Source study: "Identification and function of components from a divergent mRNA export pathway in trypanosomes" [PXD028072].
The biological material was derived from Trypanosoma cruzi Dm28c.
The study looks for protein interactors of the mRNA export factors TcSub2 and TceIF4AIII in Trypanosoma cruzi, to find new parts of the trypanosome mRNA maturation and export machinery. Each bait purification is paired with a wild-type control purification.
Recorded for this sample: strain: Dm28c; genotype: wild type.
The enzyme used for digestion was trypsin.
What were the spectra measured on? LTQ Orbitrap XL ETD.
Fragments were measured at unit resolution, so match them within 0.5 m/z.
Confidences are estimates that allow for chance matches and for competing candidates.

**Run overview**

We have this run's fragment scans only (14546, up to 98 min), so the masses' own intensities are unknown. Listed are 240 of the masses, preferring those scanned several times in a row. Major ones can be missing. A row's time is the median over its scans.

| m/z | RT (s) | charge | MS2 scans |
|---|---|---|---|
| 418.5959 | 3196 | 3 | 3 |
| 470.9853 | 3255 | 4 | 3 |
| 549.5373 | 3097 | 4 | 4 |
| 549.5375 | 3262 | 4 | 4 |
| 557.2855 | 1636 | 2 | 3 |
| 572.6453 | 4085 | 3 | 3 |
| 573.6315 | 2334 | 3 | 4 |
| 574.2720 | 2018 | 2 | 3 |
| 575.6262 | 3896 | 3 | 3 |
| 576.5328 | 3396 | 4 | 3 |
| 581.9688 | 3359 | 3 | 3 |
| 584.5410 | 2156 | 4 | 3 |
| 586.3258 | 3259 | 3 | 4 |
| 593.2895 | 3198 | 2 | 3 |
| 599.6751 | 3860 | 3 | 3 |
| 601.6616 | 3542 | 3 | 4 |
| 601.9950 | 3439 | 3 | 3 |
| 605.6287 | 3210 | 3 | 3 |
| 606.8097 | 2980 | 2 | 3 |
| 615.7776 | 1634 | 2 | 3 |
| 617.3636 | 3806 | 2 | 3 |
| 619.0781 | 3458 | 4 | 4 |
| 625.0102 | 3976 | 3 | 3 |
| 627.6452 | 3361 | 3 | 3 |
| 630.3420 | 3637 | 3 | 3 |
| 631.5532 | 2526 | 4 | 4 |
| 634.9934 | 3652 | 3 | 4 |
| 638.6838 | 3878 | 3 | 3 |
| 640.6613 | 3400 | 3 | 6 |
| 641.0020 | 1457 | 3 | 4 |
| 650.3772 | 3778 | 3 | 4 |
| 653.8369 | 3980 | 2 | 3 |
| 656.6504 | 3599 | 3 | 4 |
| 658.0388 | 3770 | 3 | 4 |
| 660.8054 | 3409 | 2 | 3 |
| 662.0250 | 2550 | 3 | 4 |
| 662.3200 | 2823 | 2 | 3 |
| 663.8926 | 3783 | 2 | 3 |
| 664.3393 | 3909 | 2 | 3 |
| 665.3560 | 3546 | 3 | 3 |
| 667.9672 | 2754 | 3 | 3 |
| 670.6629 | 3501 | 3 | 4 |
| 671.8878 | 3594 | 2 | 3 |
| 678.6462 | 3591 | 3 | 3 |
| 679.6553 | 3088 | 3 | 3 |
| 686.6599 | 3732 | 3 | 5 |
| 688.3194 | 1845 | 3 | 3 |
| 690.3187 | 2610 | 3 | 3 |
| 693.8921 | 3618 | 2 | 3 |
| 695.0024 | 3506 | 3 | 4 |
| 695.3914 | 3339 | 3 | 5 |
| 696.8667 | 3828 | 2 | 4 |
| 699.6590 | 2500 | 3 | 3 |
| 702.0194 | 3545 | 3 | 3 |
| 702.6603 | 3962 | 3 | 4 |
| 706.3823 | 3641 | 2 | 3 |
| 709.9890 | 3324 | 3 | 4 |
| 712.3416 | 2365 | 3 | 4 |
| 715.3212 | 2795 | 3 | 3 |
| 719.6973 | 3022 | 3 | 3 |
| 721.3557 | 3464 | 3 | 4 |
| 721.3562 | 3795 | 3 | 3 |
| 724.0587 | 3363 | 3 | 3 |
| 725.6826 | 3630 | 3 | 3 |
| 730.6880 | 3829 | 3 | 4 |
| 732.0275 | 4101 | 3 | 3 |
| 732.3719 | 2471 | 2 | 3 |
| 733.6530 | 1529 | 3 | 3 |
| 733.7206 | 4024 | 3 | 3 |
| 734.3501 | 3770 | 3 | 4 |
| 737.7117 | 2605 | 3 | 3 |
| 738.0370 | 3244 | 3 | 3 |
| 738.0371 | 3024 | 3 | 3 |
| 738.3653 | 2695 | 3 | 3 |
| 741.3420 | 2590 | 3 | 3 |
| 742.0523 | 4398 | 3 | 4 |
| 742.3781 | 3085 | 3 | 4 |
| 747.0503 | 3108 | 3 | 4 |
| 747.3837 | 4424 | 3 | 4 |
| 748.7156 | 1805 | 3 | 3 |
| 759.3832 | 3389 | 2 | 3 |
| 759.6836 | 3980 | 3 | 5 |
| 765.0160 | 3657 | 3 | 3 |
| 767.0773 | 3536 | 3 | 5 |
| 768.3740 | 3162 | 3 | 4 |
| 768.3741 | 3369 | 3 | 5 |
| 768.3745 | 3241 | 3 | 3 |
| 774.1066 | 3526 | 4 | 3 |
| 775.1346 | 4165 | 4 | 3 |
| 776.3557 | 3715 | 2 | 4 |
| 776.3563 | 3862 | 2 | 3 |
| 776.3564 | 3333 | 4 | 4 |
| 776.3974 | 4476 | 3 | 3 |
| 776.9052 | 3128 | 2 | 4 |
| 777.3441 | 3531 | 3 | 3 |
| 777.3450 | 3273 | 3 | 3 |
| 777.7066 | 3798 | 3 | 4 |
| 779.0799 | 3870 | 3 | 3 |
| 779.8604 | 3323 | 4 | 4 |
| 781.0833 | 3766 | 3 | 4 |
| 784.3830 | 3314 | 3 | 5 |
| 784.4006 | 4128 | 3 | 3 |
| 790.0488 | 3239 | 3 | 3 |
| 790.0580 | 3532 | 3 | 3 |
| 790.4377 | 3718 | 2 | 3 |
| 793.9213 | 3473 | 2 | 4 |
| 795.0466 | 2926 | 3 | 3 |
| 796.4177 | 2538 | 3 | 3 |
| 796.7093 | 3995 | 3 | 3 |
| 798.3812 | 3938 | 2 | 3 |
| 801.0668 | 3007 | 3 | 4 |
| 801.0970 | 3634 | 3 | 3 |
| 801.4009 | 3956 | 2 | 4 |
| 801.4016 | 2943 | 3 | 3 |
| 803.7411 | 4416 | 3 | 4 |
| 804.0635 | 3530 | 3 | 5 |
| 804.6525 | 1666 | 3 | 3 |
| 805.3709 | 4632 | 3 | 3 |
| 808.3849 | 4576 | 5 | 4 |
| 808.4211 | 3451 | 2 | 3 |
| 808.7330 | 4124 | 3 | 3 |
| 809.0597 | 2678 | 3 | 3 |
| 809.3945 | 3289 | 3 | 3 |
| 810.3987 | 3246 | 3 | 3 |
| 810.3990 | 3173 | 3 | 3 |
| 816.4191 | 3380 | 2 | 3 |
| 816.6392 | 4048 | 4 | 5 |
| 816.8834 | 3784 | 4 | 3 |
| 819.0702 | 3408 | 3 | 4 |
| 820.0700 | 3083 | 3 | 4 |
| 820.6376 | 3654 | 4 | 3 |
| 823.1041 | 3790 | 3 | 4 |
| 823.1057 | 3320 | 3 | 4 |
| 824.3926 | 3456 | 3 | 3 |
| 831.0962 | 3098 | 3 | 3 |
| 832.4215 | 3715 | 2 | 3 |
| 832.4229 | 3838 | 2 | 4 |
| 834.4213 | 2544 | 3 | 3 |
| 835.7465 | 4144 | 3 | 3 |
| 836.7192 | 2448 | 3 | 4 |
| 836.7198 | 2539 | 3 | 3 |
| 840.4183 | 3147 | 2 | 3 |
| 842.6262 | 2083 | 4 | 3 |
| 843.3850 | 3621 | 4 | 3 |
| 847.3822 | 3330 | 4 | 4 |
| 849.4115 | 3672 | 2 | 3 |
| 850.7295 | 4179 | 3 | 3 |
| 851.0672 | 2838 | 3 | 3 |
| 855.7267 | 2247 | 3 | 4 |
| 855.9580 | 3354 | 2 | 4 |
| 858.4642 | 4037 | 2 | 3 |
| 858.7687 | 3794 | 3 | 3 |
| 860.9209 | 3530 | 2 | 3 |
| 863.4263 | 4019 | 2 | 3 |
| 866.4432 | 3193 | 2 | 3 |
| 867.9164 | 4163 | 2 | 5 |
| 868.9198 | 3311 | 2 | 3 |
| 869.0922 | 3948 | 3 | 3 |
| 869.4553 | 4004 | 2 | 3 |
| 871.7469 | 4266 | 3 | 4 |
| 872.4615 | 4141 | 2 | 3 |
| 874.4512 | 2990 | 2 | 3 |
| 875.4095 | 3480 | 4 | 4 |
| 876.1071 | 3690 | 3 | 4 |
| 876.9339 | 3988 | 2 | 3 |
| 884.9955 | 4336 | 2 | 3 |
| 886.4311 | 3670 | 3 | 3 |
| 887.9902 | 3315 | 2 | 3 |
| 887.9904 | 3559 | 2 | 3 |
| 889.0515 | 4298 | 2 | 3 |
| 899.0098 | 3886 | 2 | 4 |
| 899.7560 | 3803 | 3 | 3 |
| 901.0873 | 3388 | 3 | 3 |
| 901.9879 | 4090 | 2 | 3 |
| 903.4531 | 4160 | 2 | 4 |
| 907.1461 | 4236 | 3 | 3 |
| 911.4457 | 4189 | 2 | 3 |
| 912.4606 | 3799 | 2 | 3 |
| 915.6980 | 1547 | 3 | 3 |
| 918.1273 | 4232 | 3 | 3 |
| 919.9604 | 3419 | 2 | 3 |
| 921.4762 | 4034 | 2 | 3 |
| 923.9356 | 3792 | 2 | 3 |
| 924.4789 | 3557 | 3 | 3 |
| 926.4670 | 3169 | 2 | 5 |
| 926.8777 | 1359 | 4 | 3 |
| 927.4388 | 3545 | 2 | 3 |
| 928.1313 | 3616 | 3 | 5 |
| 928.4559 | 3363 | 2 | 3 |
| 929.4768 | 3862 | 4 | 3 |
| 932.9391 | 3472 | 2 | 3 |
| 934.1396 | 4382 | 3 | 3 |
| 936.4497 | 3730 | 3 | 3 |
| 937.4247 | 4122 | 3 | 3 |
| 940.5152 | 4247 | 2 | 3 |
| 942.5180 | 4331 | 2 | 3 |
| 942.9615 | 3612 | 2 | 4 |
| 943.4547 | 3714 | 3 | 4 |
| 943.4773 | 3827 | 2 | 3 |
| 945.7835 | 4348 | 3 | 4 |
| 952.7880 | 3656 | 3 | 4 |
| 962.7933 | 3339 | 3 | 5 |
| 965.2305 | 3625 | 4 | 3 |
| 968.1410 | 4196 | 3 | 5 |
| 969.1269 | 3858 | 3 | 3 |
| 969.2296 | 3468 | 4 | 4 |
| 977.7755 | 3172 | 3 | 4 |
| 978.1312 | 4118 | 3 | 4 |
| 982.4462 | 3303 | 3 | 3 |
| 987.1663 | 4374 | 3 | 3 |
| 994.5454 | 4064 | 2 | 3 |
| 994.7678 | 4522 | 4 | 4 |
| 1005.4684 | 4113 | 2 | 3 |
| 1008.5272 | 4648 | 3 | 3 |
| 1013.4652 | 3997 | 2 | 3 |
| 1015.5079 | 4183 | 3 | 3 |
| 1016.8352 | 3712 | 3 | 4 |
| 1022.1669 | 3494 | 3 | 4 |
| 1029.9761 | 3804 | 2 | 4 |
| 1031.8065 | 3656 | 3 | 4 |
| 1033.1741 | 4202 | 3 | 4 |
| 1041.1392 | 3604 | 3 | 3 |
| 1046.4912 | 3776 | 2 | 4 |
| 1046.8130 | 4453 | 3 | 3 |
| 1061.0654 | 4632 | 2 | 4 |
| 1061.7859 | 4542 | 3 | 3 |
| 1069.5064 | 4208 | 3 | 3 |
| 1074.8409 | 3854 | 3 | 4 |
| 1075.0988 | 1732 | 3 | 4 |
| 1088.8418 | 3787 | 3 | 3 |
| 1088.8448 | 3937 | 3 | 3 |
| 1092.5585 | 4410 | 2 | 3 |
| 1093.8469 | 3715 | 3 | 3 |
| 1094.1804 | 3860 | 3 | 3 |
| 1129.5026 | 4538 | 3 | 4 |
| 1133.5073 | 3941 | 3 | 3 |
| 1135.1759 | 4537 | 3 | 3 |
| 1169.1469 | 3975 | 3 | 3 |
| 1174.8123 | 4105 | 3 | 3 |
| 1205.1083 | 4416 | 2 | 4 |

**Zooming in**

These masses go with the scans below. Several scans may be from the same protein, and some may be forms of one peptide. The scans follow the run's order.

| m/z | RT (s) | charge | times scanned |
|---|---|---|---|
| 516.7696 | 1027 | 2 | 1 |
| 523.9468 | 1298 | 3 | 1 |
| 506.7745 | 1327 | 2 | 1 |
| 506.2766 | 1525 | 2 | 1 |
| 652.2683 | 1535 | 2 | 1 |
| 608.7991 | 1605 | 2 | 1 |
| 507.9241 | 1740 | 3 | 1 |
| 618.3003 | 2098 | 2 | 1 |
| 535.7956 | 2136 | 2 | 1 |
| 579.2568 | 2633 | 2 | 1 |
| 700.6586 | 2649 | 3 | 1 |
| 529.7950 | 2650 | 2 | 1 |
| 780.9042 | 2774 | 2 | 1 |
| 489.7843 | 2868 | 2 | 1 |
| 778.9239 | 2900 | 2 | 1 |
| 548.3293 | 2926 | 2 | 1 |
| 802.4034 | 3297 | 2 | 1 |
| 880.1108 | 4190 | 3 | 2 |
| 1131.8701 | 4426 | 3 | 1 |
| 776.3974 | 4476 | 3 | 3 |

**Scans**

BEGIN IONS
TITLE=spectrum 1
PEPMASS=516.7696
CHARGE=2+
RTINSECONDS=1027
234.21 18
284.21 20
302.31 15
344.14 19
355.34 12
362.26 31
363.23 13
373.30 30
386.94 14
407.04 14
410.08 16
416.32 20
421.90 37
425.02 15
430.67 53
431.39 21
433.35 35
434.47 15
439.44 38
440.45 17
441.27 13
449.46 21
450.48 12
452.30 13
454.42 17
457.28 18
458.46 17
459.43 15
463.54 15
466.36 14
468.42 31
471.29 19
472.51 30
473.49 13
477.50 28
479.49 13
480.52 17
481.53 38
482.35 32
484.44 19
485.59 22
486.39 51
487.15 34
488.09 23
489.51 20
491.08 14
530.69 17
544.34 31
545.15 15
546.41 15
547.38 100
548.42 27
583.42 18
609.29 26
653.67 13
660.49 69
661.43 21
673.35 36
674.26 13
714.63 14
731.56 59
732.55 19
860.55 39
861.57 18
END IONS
Labelled peaks:
234.21 y2
362.26 y3
433.35 y4
547.38 y5
660.49 y6
731.56 y7
860.55 y8
481.53 y9^2
302.31 b3
373.30 b4
486.39 b5
416.32 y4-NH3
284.21 b3-H2O
355.34 b4-H2O
583.42 b6-NH3
548.42 y5 iso1
661.43 y6 iso1
732.55 y7 iso1
861.57 y8 iso1
Putative IDs: {"ATEALNAQSK": "99%"}

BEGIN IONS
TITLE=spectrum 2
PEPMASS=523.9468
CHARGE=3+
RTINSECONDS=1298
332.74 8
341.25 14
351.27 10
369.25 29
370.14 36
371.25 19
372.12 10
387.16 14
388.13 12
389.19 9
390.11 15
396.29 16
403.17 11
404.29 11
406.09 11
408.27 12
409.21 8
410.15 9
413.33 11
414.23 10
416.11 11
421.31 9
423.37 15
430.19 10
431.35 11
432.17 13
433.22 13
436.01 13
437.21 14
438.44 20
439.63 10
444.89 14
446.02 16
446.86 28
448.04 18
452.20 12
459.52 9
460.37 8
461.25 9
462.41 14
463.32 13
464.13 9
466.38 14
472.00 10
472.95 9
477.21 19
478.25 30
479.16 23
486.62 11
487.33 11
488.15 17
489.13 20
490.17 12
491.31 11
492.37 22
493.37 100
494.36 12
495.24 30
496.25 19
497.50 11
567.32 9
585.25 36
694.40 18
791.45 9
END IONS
Labelled peaks:
403.17 y3
694.40 y6
791.45 y7
396.29 y7^2
444.89 y8^2
493.37 y9^2
387.16 b3
585.25 b5
487.33 b9^2
370.14 b3-NH3
Putative IDs: {"KEEPTPPPPPPQQK": "99%"}

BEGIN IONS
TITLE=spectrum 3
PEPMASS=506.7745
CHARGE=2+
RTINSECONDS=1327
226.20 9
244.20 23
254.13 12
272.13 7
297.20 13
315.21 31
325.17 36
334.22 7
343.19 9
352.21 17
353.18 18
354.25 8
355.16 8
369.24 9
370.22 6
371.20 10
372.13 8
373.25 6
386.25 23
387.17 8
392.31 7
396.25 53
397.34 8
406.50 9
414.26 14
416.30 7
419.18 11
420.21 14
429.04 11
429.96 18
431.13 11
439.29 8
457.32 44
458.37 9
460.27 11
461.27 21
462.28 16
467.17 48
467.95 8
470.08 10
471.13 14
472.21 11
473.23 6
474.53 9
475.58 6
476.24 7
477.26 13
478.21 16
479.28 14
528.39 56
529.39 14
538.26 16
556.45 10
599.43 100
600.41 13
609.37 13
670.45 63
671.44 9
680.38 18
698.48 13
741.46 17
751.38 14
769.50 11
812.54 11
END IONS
Labelled peaks:
315.21 y3
386.25 y4
457.32 y5
528.39 y6
599.43 y7
670.45 y8
741.46 y9
812.54 y10
272.13 b3
343.19 b4
414.26 b5
769.50 b10
226.20 y2-H2O
297.20 y3-H2O
369.24 y4-NH3
439.29 y5-H2O
254.13 b3-H2O
325.17 b4-H2O
396.25 b5-H2O
467.17 b6-H2O
538.26 b7-H2O
609.37 b8-H2O
680.38 b9-H2O
751.38 b10-H2O
244.20 y2 or a3
387.17 y4 iso1
397.34 b5-H2O iso1
458.37 y5 iso1
529.39 y6 iso1
600.41 y7 iso1
671.44 y8 iso1
Putative IDs: {"EAAAAAAAAAPK": "99%"}

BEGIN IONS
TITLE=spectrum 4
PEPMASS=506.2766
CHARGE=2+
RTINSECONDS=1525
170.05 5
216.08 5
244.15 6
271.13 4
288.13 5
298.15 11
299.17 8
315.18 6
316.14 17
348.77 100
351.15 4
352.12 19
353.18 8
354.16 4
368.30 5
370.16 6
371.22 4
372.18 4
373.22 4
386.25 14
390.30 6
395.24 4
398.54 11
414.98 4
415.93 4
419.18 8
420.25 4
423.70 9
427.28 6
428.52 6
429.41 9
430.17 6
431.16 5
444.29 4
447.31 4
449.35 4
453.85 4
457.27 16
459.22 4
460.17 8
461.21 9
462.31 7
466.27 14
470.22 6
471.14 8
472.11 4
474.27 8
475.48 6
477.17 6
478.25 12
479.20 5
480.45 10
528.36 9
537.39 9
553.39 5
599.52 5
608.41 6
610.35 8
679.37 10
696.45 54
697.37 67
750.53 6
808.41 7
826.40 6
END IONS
Labelled peaks:
244.15 y2
315.18 y3
386.25 y4
457.27 y5
528.36 y6
696.45 y8
348.77 y8^2
398.54 y9^2
316.14 b3
697.37 b8
368.30 y4-H2O
395.24 b4-H2O
466.27 b5-H2O
608.41 b7-H2O
288.13 a3
298.15 b3-H2O or y3-NH3
679.37 b8-H2O or y8-NH3
Putative IDs: {"ESVPAAAAAPK": "99%"}

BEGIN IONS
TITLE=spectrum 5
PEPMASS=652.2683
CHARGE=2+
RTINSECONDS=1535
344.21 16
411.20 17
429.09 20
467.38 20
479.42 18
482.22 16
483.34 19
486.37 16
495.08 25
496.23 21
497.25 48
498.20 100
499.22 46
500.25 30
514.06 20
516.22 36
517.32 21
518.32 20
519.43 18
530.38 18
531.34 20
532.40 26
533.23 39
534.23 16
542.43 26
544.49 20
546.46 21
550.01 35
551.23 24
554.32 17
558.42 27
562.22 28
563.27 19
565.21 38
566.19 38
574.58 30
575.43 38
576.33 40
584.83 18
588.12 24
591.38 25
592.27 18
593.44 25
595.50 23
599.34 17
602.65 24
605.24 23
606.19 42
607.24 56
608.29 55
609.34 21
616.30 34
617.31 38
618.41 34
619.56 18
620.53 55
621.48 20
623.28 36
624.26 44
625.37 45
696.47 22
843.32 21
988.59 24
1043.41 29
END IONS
Labelled peaks:
533.23 y5
696.47 y6
843.32 y7
1043.41 y9
344.21 y3-NH3
534.23 y5 iso1
Putative IDs: {"LM(+15.99)EAM(+15.99)YGDEGR": "90%"}

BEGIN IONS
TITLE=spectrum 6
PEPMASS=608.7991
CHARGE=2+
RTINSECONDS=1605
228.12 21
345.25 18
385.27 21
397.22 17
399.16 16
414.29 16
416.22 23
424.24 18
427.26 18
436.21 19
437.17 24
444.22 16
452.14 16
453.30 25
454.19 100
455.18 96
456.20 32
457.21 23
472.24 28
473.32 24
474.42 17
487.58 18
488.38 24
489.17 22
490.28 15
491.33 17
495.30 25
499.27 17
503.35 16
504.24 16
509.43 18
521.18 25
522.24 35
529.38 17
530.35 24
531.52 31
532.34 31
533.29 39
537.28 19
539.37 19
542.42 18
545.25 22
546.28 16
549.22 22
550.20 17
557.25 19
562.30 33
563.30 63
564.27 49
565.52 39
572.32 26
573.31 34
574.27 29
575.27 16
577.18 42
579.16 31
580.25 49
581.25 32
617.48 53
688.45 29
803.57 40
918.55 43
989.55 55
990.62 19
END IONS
Labelled peaks:
345.25 y3
416.22 y4
530.35 y5
617.48 y6
688.45 y7
803.57 y8
918.55 y9
989.55 y10
495.30 y10^2
228.12 b2
414.29 b4
529.38 b5
397.22 b4-NH3
572.32 a6
990.62 y10 iso1
Putative IDs: {"LNADDASNAAVR": "99%"}

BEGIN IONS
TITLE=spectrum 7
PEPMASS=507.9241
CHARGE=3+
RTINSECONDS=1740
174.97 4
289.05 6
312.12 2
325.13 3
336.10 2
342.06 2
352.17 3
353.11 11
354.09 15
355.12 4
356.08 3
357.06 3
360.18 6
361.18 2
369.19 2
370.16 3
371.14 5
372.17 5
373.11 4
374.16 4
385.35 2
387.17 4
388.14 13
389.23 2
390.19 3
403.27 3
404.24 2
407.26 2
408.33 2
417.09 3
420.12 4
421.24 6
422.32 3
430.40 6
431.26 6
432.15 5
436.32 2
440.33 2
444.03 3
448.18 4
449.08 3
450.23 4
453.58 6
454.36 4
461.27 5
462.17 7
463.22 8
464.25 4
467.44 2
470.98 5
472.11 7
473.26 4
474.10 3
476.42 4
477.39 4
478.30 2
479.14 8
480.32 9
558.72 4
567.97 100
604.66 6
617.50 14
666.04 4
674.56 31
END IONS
Labelled peaks:
387.17 y3
567.97 y11^2
617.50 y12^2
479.14 y14^3
289.05 b3
388.14 b4
674.56 y13^2 or b14^2
389.23 b4 iso1
Putative IDs: {"SSNVPMHGPGGNVIR": "99%"}

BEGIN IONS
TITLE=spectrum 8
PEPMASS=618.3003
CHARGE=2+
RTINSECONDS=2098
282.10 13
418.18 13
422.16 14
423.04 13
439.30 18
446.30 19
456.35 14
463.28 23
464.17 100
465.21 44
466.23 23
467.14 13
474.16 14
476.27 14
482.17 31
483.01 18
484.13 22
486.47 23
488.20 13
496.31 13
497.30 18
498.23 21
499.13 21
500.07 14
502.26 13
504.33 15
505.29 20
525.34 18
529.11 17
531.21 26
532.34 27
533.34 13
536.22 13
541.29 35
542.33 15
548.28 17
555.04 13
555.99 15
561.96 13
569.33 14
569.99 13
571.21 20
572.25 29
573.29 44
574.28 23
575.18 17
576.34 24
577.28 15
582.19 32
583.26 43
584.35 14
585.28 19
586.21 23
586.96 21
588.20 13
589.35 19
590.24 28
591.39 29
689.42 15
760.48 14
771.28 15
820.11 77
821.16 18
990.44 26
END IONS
Labelled peaks:
418.18 y4
505.29 y5
576.34 y6
689.42 y7
760.48 y8
990.44 y10
476.27 b4
488.20 y5-NH3
529.11 b5-H2O
Putative IDs: {"NMTEAIASAEAK": "90%"}

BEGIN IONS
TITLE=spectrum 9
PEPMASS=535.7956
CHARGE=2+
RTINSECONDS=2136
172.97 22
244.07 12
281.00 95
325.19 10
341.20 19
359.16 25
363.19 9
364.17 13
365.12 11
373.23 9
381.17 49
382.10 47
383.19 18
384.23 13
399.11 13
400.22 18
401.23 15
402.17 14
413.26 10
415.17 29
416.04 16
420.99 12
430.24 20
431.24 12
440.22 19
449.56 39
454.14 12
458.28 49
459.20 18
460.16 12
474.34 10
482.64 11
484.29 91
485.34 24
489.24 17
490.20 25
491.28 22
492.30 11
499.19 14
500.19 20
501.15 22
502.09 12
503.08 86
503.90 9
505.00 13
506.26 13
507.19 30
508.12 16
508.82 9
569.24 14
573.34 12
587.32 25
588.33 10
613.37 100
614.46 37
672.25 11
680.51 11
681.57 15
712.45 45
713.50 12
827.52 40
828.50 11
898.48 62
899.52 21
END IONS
Labelled peaks:
484.29 y4
613.37 y5
712.45 y6
827.52 y7
898.48 y8
172.97 b2
244.07 b3
359.16 b4
458.28 b5
587.32 b6
341.20 b4-H2O
440.22 b5-H2O
569.24 b6-H2O
459.20 b5 iso1
485.34 y4 iso1
588.33 b6 iso1
614.46 y5 iso1
713.50 y6 iso1
828.50 y7 iso1
899.52 y8 iso1
Putative IDs: {"TAADVEPVLR": "99%"}

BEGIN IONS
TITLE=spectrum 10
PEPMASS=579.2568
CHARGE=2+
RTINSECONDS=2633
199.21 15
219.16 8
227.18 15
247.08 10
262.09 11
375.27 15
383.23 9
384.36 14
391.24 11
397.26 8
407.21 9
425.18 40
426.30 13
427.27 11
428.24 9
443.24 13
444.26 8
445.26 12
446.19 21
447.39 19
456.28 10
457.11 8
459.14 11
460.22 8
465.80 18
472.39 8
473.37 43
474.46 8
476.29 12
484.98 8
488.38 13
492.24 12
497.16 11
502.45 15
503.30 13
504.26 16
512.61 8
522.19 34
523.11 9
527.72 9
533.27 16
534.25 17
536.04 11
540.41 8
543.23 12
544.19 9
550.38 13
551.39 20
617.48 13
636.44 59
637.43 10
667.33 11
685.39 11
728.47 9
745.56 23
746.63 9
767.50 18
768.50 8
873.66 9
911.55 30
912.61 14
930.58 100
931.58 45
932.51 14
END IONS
Labelled peaks:
473.37 y4
636.44 y5
767.50 y6
384.36 y6^2
911.55 y8
247.08 b2
391.24 b4
522.19 b5
685.39 b6
504.26 b5-H2O
667.33 b6-H2O
219.16 a2
456.28 y8^2 or y4-NH3
474.46 y4 iso1
523.11 b5 iso1
637.43 y5 iso1
768.50 y6 iso1
912.61 y8 iso1
Putative IDs: {"DMGSMYGLQR": "99%"}

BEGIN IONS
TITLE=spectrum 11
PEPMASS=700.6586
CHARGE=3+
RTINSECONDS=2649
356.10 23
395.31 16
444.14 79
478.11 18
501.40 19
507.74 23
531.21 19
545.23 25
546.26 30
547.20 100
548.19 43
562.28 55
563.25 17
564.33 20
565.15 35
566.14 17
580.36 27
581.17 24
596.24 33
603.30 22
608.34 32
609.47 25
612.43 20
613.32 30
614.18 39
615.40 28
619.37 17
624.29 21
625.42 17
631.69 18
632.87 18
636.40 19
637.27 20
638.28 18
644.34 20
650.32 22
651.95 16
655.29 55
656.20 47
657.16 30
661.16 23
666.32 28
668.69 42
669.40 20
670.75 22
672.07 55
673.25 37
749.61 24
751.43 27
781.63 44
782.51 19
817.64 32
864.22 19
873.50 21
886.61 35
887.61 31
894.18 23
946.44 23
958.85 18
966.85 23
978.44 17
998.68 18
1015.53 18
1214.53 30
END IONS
Labelled peaks:
395.31 y6^2
886.61 y7
1015.53 y8
637.27 y11^2
894.18 y17^2
958.85 y18^2
507.74 b11^2
1214.53 b13
603.30 y5 or b6
749.61 y14^2 or b15^2
Putative IDs: {"ALESSDPAGGEAEPWQNSVR": "90%"}

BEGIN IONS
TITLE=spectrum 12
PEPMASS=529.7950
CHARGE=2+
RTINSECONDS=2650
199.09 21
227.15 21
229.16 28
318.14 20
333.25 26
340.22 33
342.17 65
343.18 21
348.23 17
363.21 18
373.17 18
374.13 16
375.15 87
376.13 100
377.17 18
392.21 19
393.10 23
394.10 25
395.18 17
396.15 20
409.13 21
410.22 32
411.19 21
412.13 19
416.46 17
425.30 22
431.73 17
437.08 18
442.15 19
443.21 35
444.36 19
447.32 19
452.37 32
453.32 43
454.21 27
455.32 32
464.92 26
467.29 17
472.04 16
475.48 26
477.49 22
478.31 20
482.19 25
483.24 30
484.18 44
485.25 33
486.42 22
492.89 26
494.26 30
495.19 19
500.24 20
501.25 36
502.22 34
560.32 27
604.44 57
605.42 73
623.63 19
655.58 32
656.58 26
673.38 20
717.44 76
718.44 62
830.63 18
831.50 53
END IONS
Labelled peaks:
333.25 y3
604.44 y6
717.44 y7
830.63 y8
229.16 b2
342.17 b3
455.32 b4
Putative IDs: {"NNILASLKGE": "30%", "another sequence or form": "70%"}

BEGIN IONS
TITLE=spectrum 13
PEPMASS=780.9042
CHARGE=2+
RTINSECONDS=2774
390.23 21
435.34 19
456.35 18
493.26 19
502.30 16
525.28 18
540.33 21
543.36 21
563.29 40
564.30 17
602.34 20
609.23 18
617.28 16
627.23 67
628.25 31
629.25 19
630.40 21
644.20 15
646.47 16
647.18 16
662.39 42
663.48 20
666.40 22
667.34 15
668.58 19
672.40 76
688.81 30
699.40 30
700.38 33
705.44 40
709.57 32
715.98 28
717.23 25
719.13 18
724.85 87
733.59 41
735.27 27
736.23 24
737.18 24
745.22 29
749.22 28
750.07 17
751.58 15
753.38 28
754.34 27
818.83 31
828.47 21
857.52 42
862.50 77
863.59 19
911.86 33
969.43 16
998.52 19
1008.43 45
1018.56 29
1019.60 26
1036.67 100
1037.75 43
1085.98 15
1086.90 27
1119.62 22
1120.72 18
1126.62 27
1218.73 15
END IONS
Labelled peaks:
435.34 y3
563.29 y4
662.39 y5
733.59 y6
862.50 y7
1018.56 y9
1119.62 y10
543.36 b6
699.40 b8
828.47 b9
998.52 b11
1126.62 b12
525.28 b6-H2O
564.30 y4 iso1
663.48 y5 iso1
863.59 y7 iso1
1120.72 y10 iso1
Putative IDs: {"AAADLTGVEAVQYPR": "99%"}

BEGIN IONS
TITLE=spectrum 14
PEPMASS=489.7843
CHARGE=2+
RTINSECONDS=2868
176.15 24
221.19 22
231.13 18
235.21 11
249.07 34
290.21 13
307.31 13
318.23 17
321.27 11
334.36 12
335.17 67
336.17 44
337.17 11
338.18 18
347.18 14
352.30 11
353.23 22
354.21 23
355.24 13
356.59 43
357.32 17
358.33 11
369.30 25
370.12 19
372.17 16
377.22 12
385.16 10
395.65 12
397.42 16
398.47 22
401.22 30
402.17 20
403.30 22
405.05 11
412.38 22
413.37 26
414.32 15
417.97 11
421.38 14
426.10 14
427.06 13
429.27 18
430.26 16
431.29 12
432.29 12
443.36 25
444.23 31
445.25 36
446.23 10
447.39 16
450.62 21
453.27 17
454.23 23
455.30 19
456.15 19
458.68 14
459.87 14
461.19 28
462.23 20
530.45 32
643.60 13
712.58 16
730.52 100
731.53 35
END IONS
Labelled peaks:
401.22 y3
530.45 y4
643.60 y5
730.52 y6
249.07 b2
231.13 b2-H2O
318.23 b3-H2O
221.19 a2
731.53 y6 iso1
Putative IDs: {"FTSIELIR": "95%"}

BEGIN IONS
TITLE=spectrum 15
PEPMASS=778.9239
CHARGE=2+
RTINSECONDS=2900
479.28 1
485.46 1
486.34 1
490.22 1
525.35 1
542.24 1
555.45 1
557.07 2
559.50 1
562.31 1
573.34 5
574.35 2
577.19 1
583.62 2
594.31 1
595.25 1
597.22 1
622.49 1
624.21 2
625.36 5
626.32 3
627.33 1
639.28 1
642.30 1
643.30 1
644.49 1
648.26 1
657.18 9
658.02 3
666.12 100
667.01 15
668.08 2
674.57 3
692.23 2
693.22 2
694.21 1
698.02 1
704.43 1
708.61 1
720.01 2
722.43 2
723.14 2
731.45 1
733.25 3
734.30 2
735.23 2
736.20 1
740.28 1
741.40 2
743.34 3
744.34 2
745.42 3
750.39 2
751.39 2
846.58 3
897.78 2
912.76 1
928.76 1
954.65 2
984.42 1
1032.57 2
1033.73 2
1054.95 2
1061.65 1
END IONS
Labelled peaks:
573.34 y5
674.57 y6
745.42 y7
846.58 y8
1032.57 y9
666.12 y13^2
574.35 y5 iso1
1033.73 y9 iso1
Putative IDs: {"ILPGGSWTATPVTTR": "99%"}

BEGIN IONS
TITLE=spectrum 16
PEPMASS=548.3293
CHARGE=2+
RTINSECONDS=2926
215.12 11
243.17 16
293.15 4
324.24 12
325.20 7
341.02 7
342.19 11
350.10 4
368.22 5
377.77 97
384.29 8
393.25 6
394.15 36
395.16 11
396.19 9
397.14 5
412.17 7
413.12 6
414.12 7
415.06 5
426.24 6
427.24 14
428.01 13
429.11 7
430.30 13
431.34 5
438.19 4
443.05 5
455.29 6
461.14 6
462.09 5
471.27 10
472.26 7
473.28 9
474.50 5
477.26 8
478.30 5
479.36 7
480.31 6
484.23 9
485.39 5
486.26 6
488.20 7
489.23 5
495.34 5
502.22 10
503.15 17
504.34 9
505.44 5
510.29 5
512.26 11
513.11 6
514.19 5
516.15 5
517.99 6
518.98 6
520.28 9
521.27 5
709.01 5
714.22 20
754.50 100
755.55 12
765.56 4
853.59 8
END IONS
Labelled peaks:
430.30 y4
754.50 y8
377.77 y8^2
853.59 y9
427.24 y9^2
243.17 b2
342.19 b3
324.24 b3-H2O
215.12 a2
431.34 y4 iso1
755.55 y8 iso1
Putative IDs: {"EIVPGGLALAR": "90%"}

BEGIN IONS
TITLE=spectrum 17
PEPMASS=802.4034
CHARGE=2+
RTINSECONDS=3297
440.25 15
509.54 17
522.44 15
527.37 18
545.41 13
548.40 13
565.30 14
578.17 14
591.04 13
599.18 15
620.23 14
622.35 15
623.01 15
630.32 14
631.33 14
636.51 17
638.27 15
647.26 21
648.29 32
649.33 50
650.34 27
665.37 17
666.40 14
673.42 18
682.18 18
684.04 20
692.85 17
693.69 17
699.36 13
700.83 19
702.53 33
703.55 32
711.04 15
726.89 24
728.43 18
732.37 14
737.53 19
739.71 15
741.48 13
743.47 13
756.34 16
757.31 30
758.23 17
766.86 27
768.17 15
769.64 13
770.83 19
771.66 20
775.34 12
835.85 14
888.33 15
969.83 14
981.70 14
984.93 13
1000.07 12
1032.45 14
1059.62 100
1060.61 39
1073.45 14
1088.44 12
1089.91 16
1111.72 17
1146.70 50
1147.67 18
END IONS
Labelled peaks:
548.40 y4
647.26 y5
1059.62 y9
1146.70 y10
702.53 y13^2
545.41 b6
757.31 b8
630.32 y5-NH3
440.25 b5-H2O
527.37 b6-H2O
758.23 b8 iso1
1060.61 y9 iso1
1147.67 y10 iso1
Putative IDs: {"SLEGASPDLSVEMLR": "99%"}

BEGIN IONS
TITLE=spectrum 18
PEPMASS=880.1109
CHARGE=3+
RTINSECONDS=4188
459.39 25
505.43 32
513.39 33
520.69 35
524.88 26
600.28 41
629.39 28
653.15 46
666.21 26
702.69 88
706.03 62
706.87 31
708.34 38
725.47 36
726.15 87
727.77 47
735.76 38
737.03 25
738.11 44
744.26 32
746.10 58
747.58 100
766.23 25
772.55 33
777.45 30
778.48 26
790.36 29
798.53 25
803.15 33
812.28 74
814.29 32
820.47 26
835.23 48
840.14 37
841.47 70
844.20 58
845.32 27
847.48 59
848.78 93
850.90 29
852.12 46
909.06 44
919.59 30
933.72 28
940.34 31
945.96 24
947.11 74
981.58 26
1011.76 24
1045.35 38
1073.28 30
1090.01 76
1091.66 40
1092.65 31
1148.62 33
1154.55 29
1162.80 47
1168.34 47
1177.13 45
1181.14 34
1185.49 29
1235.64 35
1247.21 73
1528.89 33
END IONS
Labelled peaks:
747.58 y7
848.78 y8
919.59 y9
1091.66 y11
1235.64 y13
1177.13 y25^2
1162.80 b12
653.15 b14^2
702.69 b15^2
746.10 b16^2
803.15 b18^2
1090.01 b24^2
737.03 b16-H2O^2
1148.62 y12 or y24^2
1092.65 y11 iso1
Putative IDs: {"DAVGGNSYSLVVAAVSGGDATGETSILK": "90%"}

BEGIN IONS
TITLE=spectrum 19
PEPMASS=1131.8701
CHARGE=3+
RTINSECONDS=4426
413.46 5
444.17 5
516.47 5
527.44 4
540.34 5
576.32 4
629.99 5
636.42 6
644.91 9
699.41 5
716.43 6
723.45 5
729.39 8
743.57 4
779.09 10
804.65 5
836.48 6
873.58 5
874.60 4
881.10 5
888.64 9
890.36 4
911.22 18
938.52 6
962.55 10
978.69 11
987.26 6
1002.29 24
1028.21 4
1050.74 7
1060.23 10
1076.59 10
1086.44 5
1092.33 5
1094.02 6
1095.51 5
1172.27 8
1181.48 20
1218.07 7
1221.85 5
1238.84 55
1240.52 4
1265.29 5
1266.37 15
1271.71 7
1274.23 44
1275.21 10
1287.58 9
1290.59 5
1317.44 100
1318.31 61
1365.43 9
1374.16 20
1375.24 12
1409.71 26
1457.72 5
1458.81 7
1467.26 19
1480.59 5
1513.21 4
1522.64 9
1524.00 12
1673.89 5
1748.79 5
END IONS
Labelled peaks:
729.39 y7
1458.81 y13
1002.29 y18^2
1060.23 y19^2
1181.48 y21^2
1238.84 y22^2
1274.23 y23^2
1317.44 y24^2
1374.16 y25^2
1409.71 y26^2
1467.26 y27^2
978.69 y27^3
576.32 b6
1172.27 y21-H2O^2
1265.29 y23-H2O^2
1365.43 y25-H2O^2
444.17 b5-NH3
779.09 b16-H2O^2
1522.64 y28-H2O^2 or y28-NH3^2
Putative IDs: {"TGSSQDALSADEIDALFDVLDREN(+0.98)TGSIPAER": "55%", "another sequence or form": "45%"}

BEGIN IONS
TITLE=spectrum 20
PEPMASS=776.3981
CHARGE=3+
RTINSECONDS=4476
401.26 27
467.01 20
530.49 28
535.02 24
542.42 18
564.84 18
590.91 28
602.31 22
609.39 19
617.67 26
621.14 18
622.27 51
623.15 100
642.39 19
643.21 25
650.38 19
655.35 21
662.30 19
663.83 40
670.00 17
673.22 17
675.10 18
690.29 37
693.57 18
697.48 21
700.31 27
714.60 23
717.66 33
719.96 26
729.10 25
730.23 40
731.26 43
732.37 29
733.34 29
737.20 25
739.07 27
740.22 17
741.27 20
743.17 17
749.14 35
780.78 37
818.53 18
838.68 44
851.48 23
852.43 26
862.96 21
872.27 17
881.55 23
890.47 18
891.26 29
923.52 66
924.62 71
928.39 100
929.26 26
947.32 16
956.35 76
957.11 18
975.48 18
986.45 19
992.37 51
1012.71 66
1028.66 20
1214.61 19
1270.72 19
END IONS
Labelled peaks:
530.49 y4
693.57 y5
851.48 y7
650.38 y11^2
700.31 y12^2
1028.66 b10
1214.61 b12
739.07 b14^2
956.35 b18^2
1012.71 b19^2
Putative IDs: {"IVISQDSDAVADYVASYIIER": "90%"}

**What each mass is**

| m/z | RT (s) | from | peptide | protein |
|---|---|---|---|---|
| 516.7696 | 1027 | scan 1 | ATEALNAQSK | Present in the outer mitochondrial membrane proteome 22 (A0A2V2VX26) |
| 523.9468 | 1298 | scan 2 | KEEPTPPPPPPQQK | Putative I/6 autoantigen (A0A2V2V2Z7) |
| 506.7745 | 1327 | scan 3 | EAAAAAAAAAPK | Putative I/6 autoantigen (A0A2V2V2Z7) |
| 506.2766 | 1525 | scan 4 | ESVPAAAAAPK | Putative I/6 autoantigen (A0A2V2V2Z7) |
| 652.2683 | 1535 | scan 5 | LM(+15.99)EAM(+15.99)YGDEGR | Putative I/6 autoantigen (A0A2V2V2Z7) |
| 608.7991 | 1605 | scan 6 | LNADDASNAAVR | protein disulfide-isomerase (V5DR98) |
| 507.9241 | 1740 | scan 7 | SSNVPMHGPGGNVIR | Present in the outer mitochondrial membrane proteome 22 (A0A2V2VX26) |
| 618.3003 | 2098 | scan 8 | NMTEAIASAEAK | Present in the outer mitochondrial membrane proteome 22 (A0A2V2VX26) |
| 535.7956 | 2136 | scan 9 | TAADVEPVLR | Present in the outer mitochondrial membrane proteome 22 (A0A2V2VX26) |
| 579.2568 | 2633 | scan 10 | DMGSMYGLQR | Present in the outer mitochondrial membrane proteome 22 (A0A2V2VX26) |
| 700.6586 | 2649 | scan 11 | ALESSDPAGGEAEPWQNSVR | Present in the outer mitochondrial membrane proteome 22 (A0A2V2VX26) |
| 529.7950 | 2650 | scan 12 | NNILASLKGE (only a guess) | protein disulfide-isomerase (V5DR98), if the peptide is right |
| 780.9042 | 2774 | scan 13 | AAADLTGVEAVQYPR | protein disulfide-isomerase (V5DR98) |
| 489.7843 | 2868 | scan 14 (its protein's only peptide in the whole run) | FTSIELIR | PCI domain-containing protein (V5BDS8) (rests on one peptide) |
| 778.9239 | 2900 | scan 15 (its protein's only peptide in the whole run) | ILPGGSWTATPVTTR | ABC transporter (V5BXE1) (rests on one peptide) |
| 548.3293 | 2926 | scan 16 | EIVPGGLALAR | U-box domain protein (V5DLG6) |
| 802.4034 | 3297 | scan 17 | SLEGASPDLSVEMLR | U-box domain protein (V5DLG6) |
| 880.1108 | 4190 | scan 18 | DAVGGNSYSLVVAAVSGGDATGETSILK | Present in the outer mitochondrial membrane proteome 22 (A0A2V2VX26) |
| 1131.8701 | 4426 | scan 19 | TGSSQDALSADEIDALFDVLDREN(+0.98)TGSIPAER (uncertain) | Putative I/6 autoantigen (A0A2V2V2Z7), if the peptide is right |
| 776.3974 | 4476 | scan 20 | IVISQDSDAVADYVASYIIER | Glucosamine-6-phosphate isomerase (V5BVI6) |

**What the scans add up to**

- Scans 1, 7, 8, 9, 10, 11 and 18: 7 peptides of Present in the outer mitochondrial membrane proteome 22 (C3747_223g19, A0A2V2VX26). These scans cover residues 238-252, 291-300, 747-774, 1047-1066, 1211-1220, 1304-1313 and 1332-1343 of its 1729 residues.
- Scans 2, 3, 4 and 5: 4 peptides of Putative I/6 autoantigen (C4B63_49g56, A0A2V2V2Z7). These scans cover residues 136-146 and 171-207 of its 214 residues. Scan 19 may belong here too.
- Scans 6 and 13: 2 peptides of protein disulfide-isomerase (TCDM_14523, V5DR98). These scans cover residues 213-224 and 313-327 of its 376 residues. Scan 12 may belong here too.
- Scans 16 and 17: 2 peptides of U-box domain protein (TCDM_03040, V5DLG6). These scans cover residues 298-312 and 411-421 of its 605 residues.